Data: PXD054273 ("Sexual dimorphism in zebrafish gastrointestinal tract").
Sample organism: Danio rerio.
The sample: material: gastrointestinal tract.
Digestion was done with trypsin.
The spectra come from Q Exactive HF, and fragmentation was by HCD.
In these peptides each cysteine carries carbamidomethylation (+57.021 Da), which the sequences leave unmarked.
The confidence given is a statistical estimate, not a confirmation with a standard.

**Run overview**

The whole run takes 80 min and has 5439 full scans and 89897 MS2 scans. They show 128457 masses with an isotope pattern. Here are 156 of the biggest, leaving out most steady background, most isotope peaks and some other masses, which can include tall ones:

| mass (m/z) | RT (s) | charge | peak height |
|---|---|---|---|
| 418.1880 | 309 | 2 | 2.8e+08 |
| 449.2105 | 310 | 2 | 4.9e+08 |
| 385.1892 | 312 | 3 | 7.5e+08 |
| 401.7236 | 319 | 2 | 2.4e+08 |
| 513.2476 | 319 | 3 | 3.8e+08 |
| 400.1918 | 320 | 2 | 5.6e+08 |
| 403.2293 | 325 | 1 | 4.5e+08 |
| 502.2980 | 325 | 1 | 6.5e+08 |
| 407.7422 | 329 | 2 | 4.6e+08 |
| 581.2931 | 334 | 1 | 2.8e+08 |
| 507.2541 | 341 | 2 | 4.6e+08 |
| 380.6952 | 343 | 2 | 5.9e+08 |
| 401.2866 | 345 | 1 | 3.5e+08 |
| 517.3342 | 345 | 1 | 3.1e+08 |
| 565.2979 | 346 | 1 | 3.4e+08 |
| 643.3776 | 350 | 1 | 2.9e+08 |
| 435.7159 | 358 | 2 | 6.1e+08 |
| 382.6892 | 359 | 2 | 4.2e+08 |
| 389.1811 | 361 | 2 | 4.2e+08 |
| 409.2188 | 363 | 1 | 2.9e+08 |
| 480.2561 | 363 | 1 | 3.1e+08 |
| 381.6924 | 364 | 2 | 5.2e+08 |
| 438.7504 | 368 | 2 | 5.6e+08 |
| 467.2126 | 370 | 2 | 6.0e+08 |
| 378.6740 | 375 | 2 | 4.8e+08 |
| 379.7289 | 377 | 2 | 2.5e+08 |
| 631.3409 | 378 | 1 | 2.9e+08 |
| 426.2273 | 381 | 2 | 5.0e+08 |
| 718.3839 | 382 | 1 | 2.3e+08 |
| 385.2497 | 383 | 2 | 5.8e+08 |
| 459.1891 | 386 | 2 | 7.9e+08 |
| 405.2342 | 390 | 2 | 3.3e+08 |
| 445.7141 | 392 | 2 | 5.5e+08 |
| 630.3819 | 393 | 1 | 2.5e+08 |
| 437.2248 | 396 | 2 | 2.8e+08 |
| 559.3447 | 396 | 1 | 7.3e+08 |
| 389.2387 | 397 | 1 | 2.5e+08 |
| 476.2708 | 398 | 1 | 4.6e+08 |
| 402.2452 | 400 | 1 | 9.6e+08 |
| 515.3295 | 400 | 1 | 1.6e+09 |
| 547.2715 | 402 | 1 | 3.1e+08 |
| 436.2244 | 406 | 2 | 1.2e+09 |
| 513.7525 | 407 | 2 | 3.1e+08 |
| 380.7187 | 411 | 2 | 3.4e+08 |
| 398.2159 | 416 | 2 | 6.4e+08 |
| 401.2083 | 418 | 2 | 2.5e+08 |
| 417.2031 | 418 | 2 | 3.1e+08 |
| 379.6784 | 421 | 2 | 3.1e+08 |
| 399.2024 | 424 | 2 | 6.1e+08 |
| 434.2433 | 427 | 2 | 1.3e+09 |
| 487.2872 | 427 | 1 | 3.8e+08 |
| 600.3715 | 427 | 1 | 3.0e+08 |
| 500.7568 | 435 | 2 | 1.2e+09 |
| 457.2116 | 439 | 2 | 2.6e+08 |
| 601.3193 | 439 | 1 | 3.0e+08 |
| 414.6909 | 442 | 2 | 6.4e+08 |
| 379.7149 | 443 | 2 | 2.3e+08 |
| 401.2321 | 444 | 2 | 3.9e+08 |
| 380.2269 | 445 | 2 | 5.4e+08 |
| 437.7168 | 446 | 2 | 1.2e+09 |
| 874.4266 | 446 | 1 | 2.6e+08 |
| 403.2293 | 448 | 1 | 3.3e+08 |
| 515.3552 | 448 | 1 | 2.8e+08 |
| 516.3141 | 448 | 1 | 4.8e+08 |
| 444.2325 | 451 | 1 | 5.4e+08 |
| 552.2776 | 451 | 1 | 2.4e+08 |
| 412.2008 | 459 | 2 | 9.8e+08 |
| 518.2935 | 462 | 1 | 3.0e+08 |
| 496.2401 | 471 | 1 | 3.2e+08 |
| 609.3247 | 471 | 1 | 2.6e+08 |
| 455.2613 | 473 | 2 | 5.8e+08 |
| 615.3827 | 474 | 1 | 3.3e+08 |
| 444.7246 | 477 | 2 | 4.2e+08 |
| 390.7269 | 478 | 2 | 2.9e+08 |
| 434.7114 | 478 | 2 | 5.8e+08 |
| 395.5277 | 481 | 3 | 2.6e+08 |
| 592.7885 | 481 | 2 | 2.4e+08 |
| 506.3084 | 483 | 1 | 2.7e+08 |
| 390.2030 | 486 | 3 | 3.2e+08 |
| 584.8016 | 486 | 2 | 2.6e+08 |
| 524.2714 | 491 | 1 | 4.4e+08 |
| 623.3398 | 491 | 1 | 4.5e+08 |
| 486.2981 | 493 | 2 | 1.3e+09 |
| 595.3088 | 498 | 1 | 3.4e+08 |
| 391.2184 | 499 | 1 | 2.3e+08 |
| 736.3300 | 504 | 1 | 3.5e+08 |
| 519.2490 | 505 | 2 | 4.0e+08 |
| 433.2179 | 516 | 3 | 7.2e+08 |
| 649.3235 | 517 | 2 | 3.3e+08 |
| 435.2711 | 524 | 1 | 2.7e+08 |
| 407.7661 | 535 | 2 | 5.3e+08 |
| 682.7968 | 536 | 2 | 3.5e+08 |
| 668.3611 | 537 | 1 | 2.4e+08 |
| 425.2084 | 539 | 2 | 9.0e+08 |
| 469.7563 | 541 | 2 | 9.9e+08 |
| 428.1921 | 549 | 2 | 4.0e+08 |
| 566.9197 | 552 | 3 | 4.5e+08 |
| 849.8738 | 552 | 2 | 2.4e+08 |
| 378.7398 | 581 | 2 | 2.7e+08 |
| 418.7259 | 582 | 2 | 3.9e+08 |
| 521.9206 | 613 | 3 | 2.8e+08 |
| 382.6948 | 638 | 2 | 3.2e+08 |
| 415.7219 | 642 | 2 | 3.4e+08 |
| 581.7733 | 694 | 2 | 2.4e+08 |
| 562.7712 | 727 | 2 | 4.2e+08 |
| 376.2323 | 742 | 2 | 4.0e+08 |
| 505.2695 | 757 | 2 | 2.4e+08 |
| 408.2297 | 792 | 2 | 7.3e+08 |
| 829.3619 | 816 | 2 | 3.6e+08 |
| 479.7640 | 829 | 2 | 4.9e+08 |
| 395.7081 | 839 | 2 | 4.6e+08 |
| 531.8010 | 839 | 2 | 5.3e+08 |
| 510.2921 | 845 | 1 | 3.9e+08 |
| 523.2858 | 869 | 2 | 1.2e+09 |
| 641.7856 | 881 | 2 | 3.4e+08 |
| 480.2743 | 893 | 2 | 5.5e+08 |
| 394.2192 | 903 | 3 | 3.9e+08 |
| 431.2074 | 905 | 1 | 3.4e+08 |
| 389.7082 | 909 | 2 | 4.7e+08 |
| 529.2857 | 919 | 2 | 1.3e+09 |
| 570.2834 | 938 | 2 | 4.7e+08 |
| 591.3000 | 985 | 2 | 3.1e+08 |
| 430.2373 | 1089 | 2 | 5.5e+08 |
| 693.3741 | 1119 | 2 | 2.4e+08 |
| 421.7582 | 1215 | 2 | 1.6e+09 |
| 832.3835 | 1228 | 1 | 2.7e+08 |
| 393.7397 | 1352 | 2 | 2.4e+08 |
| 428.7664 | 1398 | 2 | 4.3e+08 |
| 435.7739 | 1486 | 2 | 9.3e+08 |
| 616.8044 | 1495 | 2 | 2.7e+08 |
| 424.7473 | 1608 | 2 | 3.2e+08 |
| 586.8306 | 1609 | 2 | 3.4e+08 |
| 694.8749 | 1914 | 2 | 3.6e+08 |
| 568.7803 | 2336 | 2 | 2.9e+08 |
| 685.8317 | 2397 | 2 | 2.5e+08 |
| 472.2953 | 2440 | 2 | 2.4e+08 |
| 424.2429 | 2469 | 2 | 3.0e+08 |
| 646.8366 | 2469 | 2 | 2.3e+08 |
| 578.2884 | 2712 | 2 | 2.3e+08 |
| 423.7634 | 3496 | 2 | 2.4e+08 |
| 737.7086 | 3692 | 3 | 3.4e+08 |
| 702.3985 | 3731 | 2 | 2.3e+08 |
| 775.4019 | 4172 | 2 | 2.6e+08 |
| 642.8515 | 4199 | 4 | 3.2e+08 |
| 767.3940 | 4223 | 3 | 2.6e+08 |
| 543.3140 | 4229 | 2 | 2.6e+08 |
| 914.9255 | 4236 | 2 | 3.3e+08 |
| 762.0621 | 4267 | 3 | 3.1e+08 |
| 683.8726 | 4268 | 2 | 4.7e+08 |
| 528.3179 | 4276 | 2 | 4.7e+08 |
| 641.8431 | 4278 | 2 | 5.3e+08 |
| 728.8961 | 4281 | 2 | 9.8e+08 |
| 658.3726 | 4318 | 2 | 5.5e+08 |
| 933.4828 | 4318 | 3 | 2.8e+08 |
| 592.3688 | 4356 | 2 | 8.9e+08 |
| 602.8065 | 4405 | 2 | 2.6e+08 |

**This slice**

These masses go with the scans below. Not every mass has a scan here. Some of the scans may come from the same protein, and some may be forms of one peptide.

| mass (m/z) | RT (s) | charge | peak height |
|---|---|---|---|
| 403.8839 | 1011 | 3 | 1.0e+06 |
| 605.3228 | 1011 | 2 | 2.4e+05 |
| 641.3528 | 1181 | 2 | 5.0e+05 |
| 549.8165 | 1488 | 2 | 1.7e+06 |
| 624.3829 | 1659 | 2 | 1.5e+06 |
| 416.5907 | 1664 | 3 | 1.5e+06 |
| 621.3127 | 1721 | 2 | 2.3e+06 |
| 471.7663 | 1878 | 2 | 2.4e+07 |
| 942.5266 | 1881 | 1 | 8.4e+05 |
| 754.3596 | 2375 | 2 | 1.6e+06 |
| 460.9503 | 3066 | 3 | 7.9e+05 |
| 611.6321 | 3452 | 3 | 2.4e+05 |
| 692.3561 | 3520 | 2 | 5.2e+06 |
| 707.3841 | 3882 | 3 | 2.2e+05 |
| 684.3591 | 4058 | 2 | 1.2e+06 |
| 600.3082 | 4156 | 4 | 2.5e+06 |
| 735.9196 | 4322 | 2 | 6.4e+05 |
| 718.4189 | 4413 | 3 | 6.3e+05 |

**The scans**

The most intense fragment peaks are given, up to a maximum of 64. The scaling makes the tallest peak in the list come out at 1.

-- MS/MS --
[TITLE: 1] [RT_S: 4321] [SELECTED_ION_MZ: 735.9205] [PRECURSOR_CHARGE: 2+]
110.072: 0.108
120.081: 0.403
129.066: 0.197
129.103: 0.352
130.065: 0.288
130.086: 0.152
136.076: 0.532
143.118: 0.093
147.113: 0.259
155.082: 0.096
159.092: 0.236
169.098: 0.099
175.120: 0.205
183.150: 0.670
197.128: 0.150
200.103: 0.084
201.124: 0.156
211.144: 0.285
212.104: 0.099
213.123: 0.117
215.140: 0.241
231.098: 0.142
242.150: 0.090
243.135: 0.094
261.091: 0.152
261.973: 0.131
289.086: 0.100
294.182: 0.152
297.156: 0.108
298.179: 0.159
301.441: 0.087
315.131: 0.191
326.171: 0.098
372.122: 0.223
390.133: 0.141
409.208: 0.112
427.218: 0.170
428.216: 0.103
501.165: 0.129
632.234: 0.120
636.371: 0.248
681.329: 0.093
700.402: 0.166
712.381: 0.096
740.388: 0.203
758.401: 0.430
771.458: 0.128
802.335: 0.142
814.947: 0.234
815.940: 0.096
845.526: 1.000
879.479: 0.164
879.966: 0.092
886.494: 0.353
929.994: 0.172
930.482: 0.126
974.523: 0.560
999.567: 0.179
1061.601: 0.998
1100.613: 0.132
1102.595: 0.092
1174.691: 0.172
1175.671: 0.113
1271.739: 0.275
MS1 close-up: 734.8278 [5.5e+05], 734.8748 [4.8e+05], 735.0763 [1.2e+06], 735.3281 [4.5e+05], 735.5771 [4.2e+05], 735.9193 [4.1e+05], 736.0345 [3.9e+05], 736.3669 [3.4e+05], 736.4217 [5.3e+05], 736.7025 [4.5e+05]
Matches:
#1 GAAPISEPVLTFLR 80%
Ion assignments: 120.081 is imm(F); 129.066 is b2; 175.120 is y1; 200.103 is b3; 297.156 is b4; 298.179 is internal PIS; 326.171 is internal EPV; 427.218 is internal PISE; 636.371 is y11^2+; 845.526 is y7; 1061.601 is y9; 1174.691 is y10; 1271.739 is y11

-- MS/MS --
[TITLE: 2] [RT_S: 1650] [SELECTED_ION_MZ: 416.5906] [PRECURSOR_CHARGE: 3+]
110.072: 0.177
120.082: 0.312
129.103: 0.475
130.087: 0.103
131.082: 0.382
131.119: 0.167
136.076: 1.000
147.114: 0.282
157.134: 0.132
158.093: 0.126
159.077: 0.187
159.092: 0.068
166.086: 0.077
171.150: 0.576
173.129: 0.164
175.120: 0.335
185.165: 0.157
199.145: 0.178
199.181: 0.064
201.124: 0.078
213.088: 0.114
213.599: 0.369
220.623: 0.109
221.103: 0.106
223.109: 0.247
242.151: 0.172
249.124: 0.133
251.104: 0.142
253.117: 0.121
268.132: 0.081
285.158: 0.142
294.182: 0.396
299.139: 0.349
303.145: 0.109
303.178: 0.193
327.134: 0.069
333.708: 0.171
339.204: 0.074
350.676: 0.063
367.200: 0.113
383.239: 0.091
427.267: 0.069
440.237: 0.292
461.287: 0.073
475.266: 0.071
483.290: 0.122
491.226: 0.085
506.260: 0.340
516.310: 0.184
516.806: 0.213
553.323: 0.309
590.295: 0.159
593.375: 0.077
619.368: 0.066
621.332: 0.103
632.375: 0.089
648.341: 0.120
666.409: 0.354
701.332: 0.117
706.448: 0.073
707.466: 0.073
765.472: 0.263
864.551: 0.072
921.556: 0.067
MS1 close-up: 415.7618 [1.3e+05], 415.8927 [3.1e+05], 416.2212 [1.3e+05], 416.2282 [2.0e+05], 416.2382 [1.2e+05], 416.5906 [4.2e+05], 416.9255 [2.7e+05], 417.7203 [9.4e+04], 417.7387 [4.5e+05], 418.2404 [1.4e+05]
Matches:
#1 VVQGVVLLHGAR 99%
Ion assignments: 110.072 is imm(H); 158.093 is y1-NH3; 171.150 is a2; 175.120 is y1; 199.145 is b2; 220.623 is y4^2+; 285.158 is internal VQG; 303.178 is y3; 333.708 is y6^2+; 367.200 is b4-NH3; 383.239 is y7^2+; 440.237 is y4; 461.287 is y9^2+; 483.290 is b5; 516.806 is y10-NH3^2+; 553.323 is y5; 666.409 is y6; 765.472 is y7; 864.551 is y8; 921.556 is y9

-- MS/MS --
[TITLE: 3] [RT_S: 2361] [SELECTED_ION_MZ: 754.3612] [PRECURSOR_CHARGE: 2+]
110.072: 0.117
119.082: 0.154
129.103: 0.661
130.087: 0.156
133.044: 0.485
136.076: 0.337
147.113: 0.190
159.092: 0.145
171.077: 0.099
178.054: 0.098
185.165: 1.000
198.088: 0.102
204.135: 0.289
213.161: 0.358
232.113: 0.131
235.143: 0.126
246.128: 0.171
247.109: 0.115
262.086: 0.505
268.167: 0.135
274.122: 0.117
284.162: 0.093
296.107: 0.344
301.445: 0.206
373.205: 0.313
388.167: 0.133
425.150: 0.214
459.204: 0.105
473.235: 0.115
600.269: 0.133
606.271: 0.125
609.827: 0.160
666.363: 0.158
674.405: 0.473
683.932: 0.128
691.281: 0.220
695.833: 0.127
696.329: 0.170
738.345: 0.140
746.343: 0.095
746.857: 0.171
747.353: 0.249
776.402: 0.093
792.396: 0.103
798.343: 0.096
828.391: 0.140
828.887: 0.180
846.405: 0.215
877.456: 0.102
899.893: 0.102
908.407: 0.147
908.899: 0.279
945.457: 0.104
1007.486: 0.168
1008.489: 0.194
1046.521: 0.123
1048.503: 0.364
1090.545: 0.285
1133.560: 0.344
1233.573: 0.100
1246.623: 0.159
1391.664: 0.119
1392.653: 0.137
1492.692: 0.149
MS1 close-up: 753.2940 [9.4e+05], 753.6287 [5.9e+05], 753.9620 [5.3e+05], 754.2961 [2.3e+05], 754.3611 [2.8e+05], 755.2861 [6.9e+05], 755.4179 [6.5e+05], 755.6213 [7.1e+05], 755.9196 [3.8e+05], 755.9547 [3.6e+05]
Matches:
#1 TCISTVVCDVPEK 99%
Ion assignments: 129.103 is y1-H2O; 130.087 is y1-NH3; 133.044 is imm(C(cam)); 147.113 is y1; 262.086 is b2; 373.205 is y3; 473.235 is y8^2+; 828.391 is y7-H2O; 846.405 is y7; 945.457 is y8; 1046.521 is y9; 1133.560 is y10; 1246.623 is y11

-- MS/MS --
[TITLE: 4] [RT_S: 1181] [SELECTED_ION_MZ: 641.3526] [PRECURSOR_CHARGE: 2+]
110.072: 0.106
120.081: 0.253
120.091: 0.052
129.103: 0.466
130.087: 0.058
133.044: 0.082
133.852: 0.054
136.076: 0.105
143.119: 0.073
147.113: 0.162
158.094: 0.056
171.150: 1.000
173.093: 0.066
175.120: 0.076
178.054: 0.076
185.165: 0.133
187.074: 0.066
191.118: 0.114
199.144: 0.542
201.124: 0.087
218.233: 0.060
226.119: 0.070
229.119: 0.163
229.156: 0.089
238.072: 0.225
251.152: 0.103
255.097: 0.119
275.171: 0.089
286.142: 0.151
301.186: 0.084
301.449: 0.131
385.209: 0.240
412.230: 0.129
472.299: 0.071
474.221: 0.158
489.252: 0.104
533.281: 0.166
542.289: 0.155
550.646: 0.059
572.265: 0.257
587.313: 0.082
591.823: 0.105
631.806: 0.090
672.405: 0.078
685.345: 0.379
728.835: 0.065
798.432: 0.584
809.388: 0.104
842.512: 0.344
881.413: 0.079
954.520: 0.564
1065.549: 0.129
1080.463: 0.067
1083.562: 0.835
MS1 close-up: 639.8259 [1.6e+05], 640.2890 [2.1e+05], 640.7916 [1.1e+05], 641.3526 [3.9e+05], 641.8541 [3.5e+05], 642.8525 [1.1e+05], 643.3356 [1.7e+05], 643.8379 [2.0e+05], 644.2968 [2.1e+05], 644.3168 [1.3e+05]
Matches:
#1 VVEGVLLCHGAK 99%
Ion assignments: 110.072 is imm(H); 129.103 is y1-H2O; 130.087 is y1-NH3; 133.044 is imm(C(cam)); 147.113 is y1; 171.150 is a2; 199.144 is b2; 201.124 is y2-NH3; 229.119 is internal VE; 275.171 is y3; 286.142 is internal VEG; 385.209 is b4; 412.230 is y4; 533.281 is y10-H2O^2+; 542.289 is y10^2+; 572.265 is y5; 591.823 is y11^2+; 685.345 is y6; 798.432 is y7; 954.520 is y9; 1065.549 is y10-H2O; 1083.562 is y10

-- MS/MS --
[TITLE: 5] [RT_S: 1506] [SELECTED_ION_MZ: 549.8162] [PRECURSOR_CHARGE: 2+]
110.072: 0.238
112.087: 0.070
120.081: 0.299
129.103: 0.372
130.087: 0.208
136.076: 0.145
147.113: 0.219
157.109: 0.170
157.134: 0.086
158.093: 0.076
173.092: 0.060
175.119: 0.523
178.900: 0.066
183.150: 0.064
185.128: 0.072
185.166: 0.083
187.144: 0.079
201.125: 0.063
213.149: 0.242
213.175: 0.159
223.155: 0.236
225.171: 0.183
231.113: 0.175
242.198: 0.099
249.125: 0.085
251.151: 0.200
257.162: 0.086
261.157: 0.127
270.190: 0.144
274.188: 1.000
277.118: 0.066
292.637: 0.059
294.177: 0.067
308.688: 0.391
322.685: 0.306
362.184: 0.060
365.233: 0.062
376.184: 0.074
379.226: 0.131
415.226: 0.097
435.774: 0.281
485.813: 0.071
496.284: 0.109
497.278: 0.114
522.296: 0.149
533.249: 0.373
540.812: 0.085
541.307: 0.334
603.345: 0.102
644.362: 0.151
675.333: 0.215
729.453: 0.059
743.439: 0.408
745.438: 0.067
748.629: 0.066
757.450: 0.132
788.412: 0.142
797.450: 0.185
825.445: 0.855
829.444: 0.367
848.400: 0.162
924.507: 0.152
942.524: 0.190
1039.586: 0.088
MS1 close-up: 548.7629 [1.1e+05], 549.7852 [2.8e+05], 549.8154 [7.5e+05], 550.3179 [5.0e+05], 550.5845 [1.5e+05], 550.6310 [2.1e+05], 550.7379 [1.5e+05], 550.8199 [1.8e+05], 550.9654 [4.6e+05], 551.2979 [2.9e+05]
Matches:
#1 RIPELSEVR 98%
Ion assignments: 112.087 is imm(R-NH3); 157.109 is y1-H2O; 158.093 is y1-NH3; 175.119 is y1; 242.198 is a2; 257.162 is y2-NH3; 270.190 is b2; 274.188 is y2; 415.226 is y7^2+; 496.284 is b4; 540.812 is parent-H2O^2+; 541.307 is parent-NH3^2+; 603.345 is y5; 797.450 is a7; 825.445 is b7; 829.444 is y7; 924.507 is b8; 942.524 is y8

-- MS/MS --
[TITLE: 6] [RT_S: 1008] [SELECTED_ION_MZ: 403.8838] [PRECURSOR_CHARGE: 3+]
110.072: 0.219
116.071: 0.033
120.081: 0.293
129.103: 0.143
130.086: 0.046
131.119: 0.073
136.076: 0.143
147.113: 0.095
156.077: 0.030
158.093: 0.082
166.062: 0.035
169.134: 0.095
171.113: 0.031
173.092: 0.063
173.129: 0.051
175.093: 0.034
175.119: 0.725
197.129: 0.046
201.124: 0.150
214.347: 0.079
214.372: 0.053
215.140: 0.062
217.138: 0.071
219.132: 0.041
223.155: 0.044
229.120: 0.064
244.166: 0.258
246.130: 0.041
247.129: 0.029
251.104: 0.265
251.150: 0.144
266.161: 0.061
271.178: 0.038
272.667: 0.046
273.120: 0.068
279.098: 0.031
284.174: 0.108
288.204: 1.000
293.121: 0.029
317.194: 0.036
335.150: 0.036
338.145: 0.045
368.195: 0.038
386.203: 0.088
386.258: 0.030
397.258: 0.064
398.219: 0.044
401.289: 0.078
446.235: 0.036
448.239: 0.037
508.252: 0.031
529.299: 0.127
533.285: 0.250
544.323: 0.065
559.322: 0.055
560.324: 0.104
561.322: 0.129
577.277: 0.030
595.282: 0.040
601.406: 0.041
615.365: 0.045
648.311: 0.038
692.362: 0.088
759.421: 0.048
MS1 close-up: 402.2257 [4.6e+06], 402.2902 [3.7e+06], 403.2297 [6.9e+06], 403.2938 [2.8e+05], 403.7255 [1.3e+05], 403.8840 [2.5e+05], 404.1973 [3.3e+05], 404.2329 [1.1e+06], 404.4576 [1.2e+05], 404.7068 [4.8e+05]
Matches:
#1 AEHLGSAFLHK 99%
Ion assignments: 110.072 is imm(H); 120.081 is imm(F); 129.103 is y1-H2O; 130.086 is y1-NH3; 147.113 is y1; 173.092 is a2; 266.161 is y2-H2O; 272.667 is y4^2+; 284.174 is y2; 338.145 is b3; 397.258 is y3; 508.252 is b5; 544.323 is y4; 577.277 is b6-H2O; 595.282 is b6; 615.365 is y5; 648.311 is b7-H2O; 759.421 is y7

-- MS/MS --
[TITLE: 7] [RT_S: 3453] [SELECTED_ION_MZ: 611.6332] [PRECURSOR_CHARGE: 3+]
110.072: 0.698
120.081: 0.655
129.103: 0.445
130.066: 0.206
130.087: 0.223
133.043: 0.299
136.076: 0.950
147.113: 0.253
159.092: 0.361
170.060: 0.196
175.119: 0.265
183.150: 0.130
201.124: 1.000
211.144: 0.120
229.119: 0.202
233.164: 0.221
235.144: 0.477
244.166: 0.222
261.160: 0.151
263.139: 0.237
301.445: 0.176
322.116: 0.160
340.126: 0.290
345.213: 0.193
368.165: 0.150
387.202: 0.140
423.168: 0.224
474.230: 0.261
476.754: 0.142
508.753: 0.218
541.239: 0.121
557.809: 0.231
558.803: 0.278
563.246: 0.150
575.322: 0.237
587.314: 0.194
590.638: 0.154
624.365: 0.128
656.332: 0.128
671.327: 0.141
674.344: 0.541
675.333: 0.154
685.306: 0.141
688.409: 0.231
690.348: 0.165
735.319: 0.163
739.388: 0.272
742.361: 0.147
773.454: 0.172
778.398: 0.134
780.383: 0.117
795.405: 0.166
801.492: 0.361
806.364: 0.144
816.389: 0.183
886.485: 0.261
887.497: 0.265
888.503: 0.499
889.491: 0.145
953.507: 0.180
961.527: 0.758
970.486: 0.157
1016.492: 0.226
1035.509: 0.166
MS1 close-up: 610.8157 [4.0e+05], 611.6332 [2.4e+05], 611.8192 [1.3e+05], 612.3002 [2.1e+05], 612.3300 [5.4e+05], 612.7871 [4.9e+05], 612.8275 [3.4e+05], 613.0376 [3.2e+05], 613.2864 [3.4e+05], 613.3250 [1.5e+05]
Matches:
#1 DSHISYLPLAHM(ox)FER with an M+1 precursor 70%
Ion assignments: 110.072 is imm(H); 120.081 is imm(F); 136.076 is imm(Y); 175.119 is y1; 322.116 is b3-H2O; 340.126 is b3; 368.165 is y5^2+; 476.754 is y8-CH4SO^2+; 508.753 is y8^2+; 671.327 is y5-CH4SO; 690.348 is y11^2+; 735.319 is y5; 742.361 is y6-CH4SO; 806.364 is y6; 816.389 is b7; 1016.492 is y8

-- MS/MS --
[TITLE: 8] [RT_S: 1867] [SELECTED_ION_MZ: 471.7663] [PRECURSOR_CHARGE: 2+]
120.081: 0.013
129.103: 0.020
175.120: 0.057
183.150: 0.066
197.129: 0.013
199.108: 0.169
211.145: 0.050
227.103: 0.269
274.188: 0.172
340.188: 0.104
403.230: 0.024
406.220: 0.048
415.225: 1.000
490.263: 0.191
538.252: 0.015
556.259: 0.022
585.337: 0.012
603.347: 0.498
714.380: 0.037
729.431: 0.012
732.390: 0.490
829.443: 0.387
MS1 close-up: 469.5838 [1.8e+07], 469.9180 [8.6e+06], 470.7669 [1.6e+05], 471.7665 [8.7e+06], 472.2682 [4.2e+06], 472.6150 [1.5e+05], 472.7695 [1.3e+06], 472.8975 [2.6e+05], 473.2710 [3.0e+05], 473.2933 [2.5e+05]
Against scan 5, the neutral mass is about 156.10 Da lighter. Recurring here: that scan's y1, y2, y5, y7 and y7^2+. Moved by the same mass: that scan's b4 to 340.188 (b3 here).
Matches:
#1 IPELSEVR 99%
Ion assignments: 175.120 is y1; 183.150 is a2; 199.108 is internal PE-CO; 211.145 is b2; 227.103 is internal PE; 274.188 is y2; 340.188 is b3; 403.230 is y3; 406.220 is y7-H2O^2+; 415.225 is y7^2+; 490.263 is y4; 556.259 is internal PELSE; 585.337 is y5-H2O; 603.347 is y5; 714.380 is y6-H2O; 732.390 is y6; 829.443 is y7

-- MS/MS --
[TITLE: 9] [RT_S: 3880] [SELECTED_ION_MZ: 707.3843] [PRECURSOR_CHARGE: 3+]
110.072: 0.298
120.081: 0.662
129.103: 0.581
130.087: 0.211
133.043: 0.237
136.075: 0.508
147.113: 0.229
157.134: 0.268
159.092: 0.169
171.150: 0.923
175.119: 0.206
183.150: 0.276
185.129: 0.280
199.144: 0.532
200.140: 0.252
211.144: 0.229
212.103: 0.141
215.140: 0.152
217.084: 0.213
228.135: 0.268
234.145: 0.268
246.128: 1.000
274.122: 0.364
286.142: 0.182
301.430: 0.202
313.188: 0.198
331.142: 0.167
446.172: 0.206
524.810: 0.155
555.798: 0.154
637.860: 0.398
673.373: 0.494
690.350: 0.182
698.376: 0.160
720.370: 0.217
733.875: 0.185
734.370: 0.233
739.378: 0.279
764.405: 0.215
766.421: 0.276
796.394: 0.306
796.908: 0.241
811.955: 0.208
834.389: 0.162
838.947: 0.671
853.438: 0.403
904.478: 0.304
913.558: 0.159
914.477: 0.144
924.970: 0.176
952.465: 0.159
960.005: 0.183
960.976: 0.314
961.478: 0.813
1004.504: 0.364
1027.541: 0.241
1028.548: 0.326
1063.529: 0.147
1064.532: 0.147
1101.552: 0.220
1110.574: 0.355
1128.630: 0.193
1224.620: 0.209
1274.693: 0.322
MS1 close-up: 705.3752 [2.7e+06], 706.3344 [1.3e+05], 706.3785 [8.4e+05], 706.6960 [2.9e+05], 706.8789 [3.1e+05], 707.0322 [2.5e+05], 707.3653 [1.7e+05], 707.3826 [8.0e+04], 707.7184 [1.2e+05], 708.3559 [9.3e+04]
Matches:
#1 LAQGEYIAPEKIENIYIR 60%
Ion assignments: 136.075 is imm(Y); 157.134 is a2; 175.119 is y1; 185.129 is b2; 313.188 is b3; 524.810 is y8^2+; 637.860 is y10^2+; 673.373 is y11^2+; 904.478 is y15^2+; 960.005 is y16-NH3^2+; 1274.693 is y10

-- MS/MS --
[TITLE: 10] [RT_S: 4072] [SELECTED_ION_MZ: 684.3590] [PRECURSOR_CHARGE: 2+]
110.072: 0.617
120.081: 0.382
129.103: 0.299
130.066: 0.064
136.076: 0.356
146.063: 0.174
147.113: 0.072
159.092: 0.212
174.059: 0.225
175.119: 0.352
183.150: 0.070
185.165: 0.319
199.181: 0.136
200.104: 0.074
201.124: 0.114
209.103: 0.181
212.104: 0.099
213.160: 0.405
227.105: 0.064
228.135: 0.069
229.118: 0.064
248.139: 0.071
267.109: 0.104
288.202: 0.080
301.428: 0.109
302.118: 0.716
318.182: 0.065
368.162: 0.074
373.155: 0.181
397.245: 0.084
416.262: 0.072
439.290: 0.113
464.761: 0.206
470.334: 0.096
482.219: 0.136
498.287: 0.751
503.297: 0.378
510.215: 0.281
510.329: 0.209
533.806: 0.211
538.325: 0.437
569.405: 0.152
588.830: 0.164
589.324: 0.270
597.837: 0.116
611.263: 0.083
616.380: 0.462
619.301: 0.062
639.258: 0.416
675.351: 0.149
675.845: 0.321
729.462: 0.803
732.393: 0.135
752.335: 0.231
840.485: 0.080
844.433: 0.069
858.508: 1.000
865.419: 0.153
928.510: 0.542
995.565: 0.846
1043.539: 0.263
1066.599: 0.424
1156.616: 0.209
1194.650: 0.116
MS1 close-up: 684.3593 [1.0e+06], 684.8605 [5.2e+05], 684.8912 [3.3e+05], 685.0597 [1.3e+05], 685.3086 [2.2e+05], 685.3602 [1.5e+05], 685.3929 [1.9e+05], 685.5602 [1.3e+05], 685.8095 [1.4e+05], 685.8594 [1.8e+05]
Matches:
#1 (ac)-MQAHELLSQLR 99%
Ion assignments: 110.072 is imm(H); 146.063 is a1; 174.059 is b1; 175.119 is y1; 200.104 is internal QA; 201.124 is internal LS; 209.103 is internal AH; 267.109 is internal HE; 288.202 is y2; 302.118 is b2; 368.162 is b6-NH3^2+; 373.155 is b3; 416.262 is y3; 482.219 is a4; 498.287 is y8^2+; 503.297 is y4; 510.215 is b4; 533.806 is y9^2+; 588.830 is y10-H2O^2+; 589.324 is y10-NH3^2+; 597.837 is y10^2+; 611.263 is a5; 616.380 is y5; 639.258 is b5; 675.351 is parent-H2O^2+; 675.845 is parent-NH3^2+; 729.462 is y6; 752.335 is b6; 858.508 is y7; 865.419 is b7; 995.565 is y8; 1066.599 is y9; 1194.650 is y10

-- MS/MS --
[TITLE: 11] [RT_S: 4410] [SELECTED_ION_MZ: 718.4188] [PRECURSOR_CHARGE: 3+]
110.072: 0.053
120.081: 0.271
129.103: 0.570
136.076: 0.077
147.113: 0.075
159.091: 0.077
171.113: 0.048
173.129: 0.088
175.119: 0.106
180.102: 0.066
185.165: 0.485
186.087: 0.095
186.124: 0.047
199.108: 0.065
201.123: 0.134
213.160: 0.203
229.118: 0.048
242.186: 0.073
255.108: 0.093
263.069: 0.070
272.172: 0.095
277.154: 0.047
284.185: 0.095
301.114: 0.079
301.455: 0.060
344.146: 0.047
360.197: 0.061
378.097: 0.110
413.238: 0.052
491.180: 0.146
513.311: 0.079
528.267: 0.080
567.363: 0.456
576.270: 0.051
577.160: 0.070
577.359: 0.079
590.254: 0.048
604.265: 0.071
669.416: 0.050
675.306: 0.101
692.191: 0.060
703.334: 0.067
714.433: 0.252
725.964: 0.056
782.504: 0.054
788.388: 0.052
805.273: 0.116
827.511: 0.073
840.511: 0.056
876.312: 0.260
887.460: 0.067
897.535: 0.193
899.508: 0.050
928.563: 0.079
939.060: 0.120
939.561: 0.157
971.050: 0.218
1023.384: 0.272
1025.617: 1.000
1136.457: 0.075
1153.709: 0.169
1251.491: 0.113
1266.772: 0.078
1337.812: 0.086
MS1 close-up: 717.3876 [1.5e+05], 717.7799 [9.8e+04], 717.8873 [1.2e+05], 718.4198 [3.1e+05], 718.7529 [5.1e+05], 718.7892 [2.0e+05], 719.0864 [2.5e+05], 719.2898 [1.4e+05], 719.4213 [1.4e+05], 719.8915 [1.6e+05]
Matches:
#1 VLM(ox)DDLIALKPTIFPVVPR 99%
Ion assignments: 120.081 is imm(F); 171.113 is internal PT-CO; 175.119 is y1; 185.165 is a2; 186.124 is y3^2+; 199.108 is internal PT; 201.123 is internal DL-CO; 213.160 is b2; 229.118 is internal DL; 242.186 is internal LK; 263.069 is internal M(ox)D; 272.172 is y2; 284.185 is y5^2+; 344.146 is internal DDL; 360.197 is b3; 378.097 is internal M(ox)DD; 413.238 is internal DLIA; 491.180 is internal LM(ox)DD; 513.311 is y9^2+; 567.363 is y5; 577.359 is y10^2+; 590.254 is b5; 669.416 is y12^2+; 703.334 is b6; 714.433 is y6; 725.964 is y13^2+; 782.504 is y14^2+; 827.511 is y7; 887.460 is b8; 897.535 is y16^2+; 928.563 is y8; 971.050 is y17^2+; 1025.617 is y9; 1153.709 is y10

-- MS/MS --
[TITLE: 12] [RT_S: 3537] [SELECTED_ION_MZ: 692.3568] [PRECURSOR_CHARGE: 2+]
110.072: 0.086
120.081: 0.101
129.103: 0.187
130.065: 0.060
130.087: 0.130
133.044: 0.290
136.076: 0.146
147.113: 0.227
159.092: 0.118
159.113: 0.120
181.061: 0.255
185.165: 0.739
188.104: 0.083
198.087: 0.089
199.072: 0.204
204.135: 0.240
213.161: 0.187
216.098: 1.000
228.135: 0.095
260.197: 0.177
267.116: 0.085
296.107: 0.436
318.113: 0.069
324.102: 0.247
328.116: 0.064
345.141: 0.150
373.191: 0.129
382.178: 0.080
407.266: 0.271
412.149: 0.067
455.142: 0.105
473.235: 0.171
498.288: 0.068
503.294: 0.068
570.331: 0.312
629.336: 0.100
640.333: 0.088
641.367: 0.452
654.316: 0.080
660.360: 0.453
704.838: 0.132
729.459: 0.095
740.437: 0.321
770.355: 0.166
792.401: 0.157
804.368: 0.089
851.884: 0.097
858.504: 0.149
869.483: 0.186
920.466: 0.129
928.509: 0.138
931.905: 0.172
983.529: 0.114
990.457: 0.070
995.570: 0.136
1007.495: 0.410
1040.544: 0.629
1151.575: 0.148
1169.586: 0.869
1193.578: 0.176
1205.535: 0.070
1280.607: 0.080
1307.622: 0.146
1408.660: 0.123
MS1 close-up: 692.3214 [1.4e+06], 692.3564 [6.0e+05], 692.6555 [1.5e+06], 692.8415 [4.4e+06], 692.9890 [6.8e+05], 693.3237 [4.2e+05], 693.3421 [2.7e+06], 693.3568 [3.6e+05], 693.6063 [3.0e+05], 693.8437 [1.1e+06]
Compared with scan 10, the neutral mass is about 16.00 Da heavier. Recurring here: that scan's y4, y6, y7, y8 and y8^2+. Shifted by that mass: that scan's b2 to 318.113.
Matches:
#1 (ac)-M(ox)QAHELLSQLR 90%
Ion assignments: 110.072 is imm(H); 318.113 is b2; 498.288 is y8^2+; 503.294 is y4; 660.360 is parent-CH4SO^2+; 729.459 is y6; 858.504 is y7; 995.570 is y8

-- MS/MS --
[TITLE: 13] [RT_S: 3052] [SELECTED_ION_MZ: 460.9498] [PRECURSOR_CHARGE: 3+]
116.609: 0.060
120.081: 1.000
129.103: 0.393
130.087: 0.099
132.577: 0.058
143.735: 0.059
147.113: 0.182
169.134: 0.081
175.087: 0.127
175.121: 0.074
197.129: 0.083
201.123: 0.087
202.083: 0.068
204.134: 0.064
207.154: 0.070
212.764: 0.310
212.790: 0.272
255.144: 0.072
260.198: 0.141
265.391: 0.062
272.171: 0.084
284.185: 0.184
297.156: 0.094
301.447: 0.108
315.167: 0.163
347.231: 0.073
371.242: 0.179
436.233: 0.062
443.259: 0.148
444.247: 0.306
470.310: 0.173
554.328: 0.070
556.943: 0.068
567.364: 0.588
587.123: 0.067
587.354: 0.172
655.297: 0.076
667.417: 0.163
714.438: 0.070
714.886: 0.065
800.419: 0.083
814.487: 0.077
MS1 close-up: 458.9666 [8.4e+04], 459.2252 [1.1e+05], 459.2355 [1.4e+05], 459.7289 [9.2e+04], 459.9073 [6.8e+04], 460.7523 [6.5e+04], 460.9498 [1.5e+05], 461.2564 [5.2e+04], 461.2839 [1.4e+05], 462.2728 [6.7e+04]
Matches:
#1 NLKPTIFPVVPR 99%
Ion assignments: 120.081 is imm(F); 169.134 is internal PV-CO; 175.121 is y1; 197.129 is internal PV; 255.144 is y2-NH3; 272.171 is y2; 284.185 is y5^2+; 371.242 is y3; 470.310 is y4; 554.328 is b5; 567.364 is y5; 667.417 is b6; 714.438 is y6; 814.487 is b7

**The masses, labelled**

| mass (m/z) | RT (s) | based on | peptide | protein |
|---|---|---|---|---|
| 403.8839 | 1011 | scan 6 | AEHLGSAFLHK | acsl1b |
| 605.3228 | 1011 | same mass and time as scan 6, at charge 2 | AEHLGSAFLHK | acsl1b |
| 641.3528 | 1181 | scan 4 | VVEGVLLCHGAK | a variant or close relative of acsl1b |
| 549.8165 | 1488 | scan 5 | RIPELSEVR | acsl1b |
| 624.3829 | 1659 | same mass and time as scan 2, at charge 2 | VVQGVVLLHGAR | acsl1b |
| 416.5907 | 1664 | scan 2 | VVQGVVLLHGAR | acsl1b |
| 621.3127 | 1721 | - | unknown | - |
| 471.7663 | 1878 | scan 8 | IPELSEVR | acsl1b |
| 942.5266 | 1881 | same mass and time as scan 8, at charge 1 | IPELSEVR | acsl1b |
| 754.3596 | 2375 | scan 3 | TCISTVVCDVPEK | acsl1b |
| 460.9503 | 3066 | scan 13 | NLKPTIFPVVPR | a variant or close relative of acsl1b |
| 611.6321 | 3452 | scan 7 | DSHISYLPLAHM(ox)FER with an M+1 precursor (uncertain) | acsl1b, if the peptide is right |
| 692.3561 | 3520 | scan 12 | (ac)-M(ox)QAHELLSQLR | acsl1b |
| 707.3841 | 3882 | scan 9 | LAQGEYIAPEKIENIYIR (uncertain) | acsl1b, if the peptide is right |
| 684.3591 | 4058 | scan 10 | (ac)-MQAHELLSQLR | acsl1b |
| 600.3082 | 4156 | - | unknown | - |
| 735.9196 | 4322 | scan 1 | GAAPISEPVLTFLR (uncertain) | acsl1b, if the peptide is right |
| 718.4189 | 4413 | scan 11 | VLM(ox)DDLIALKPTIFPVVPR | acsl1b |

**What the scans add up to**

- Scans 2, 3, 4, 5, 6, 8, 10, 11, 12 and 13: 9 peptides of Long-chain-fatty-acid--CoA ligase 1b isoform X1 (acsl1b, A0AC58H651) or of its close relatives. Scans 1, 7 and 9 may belong here too.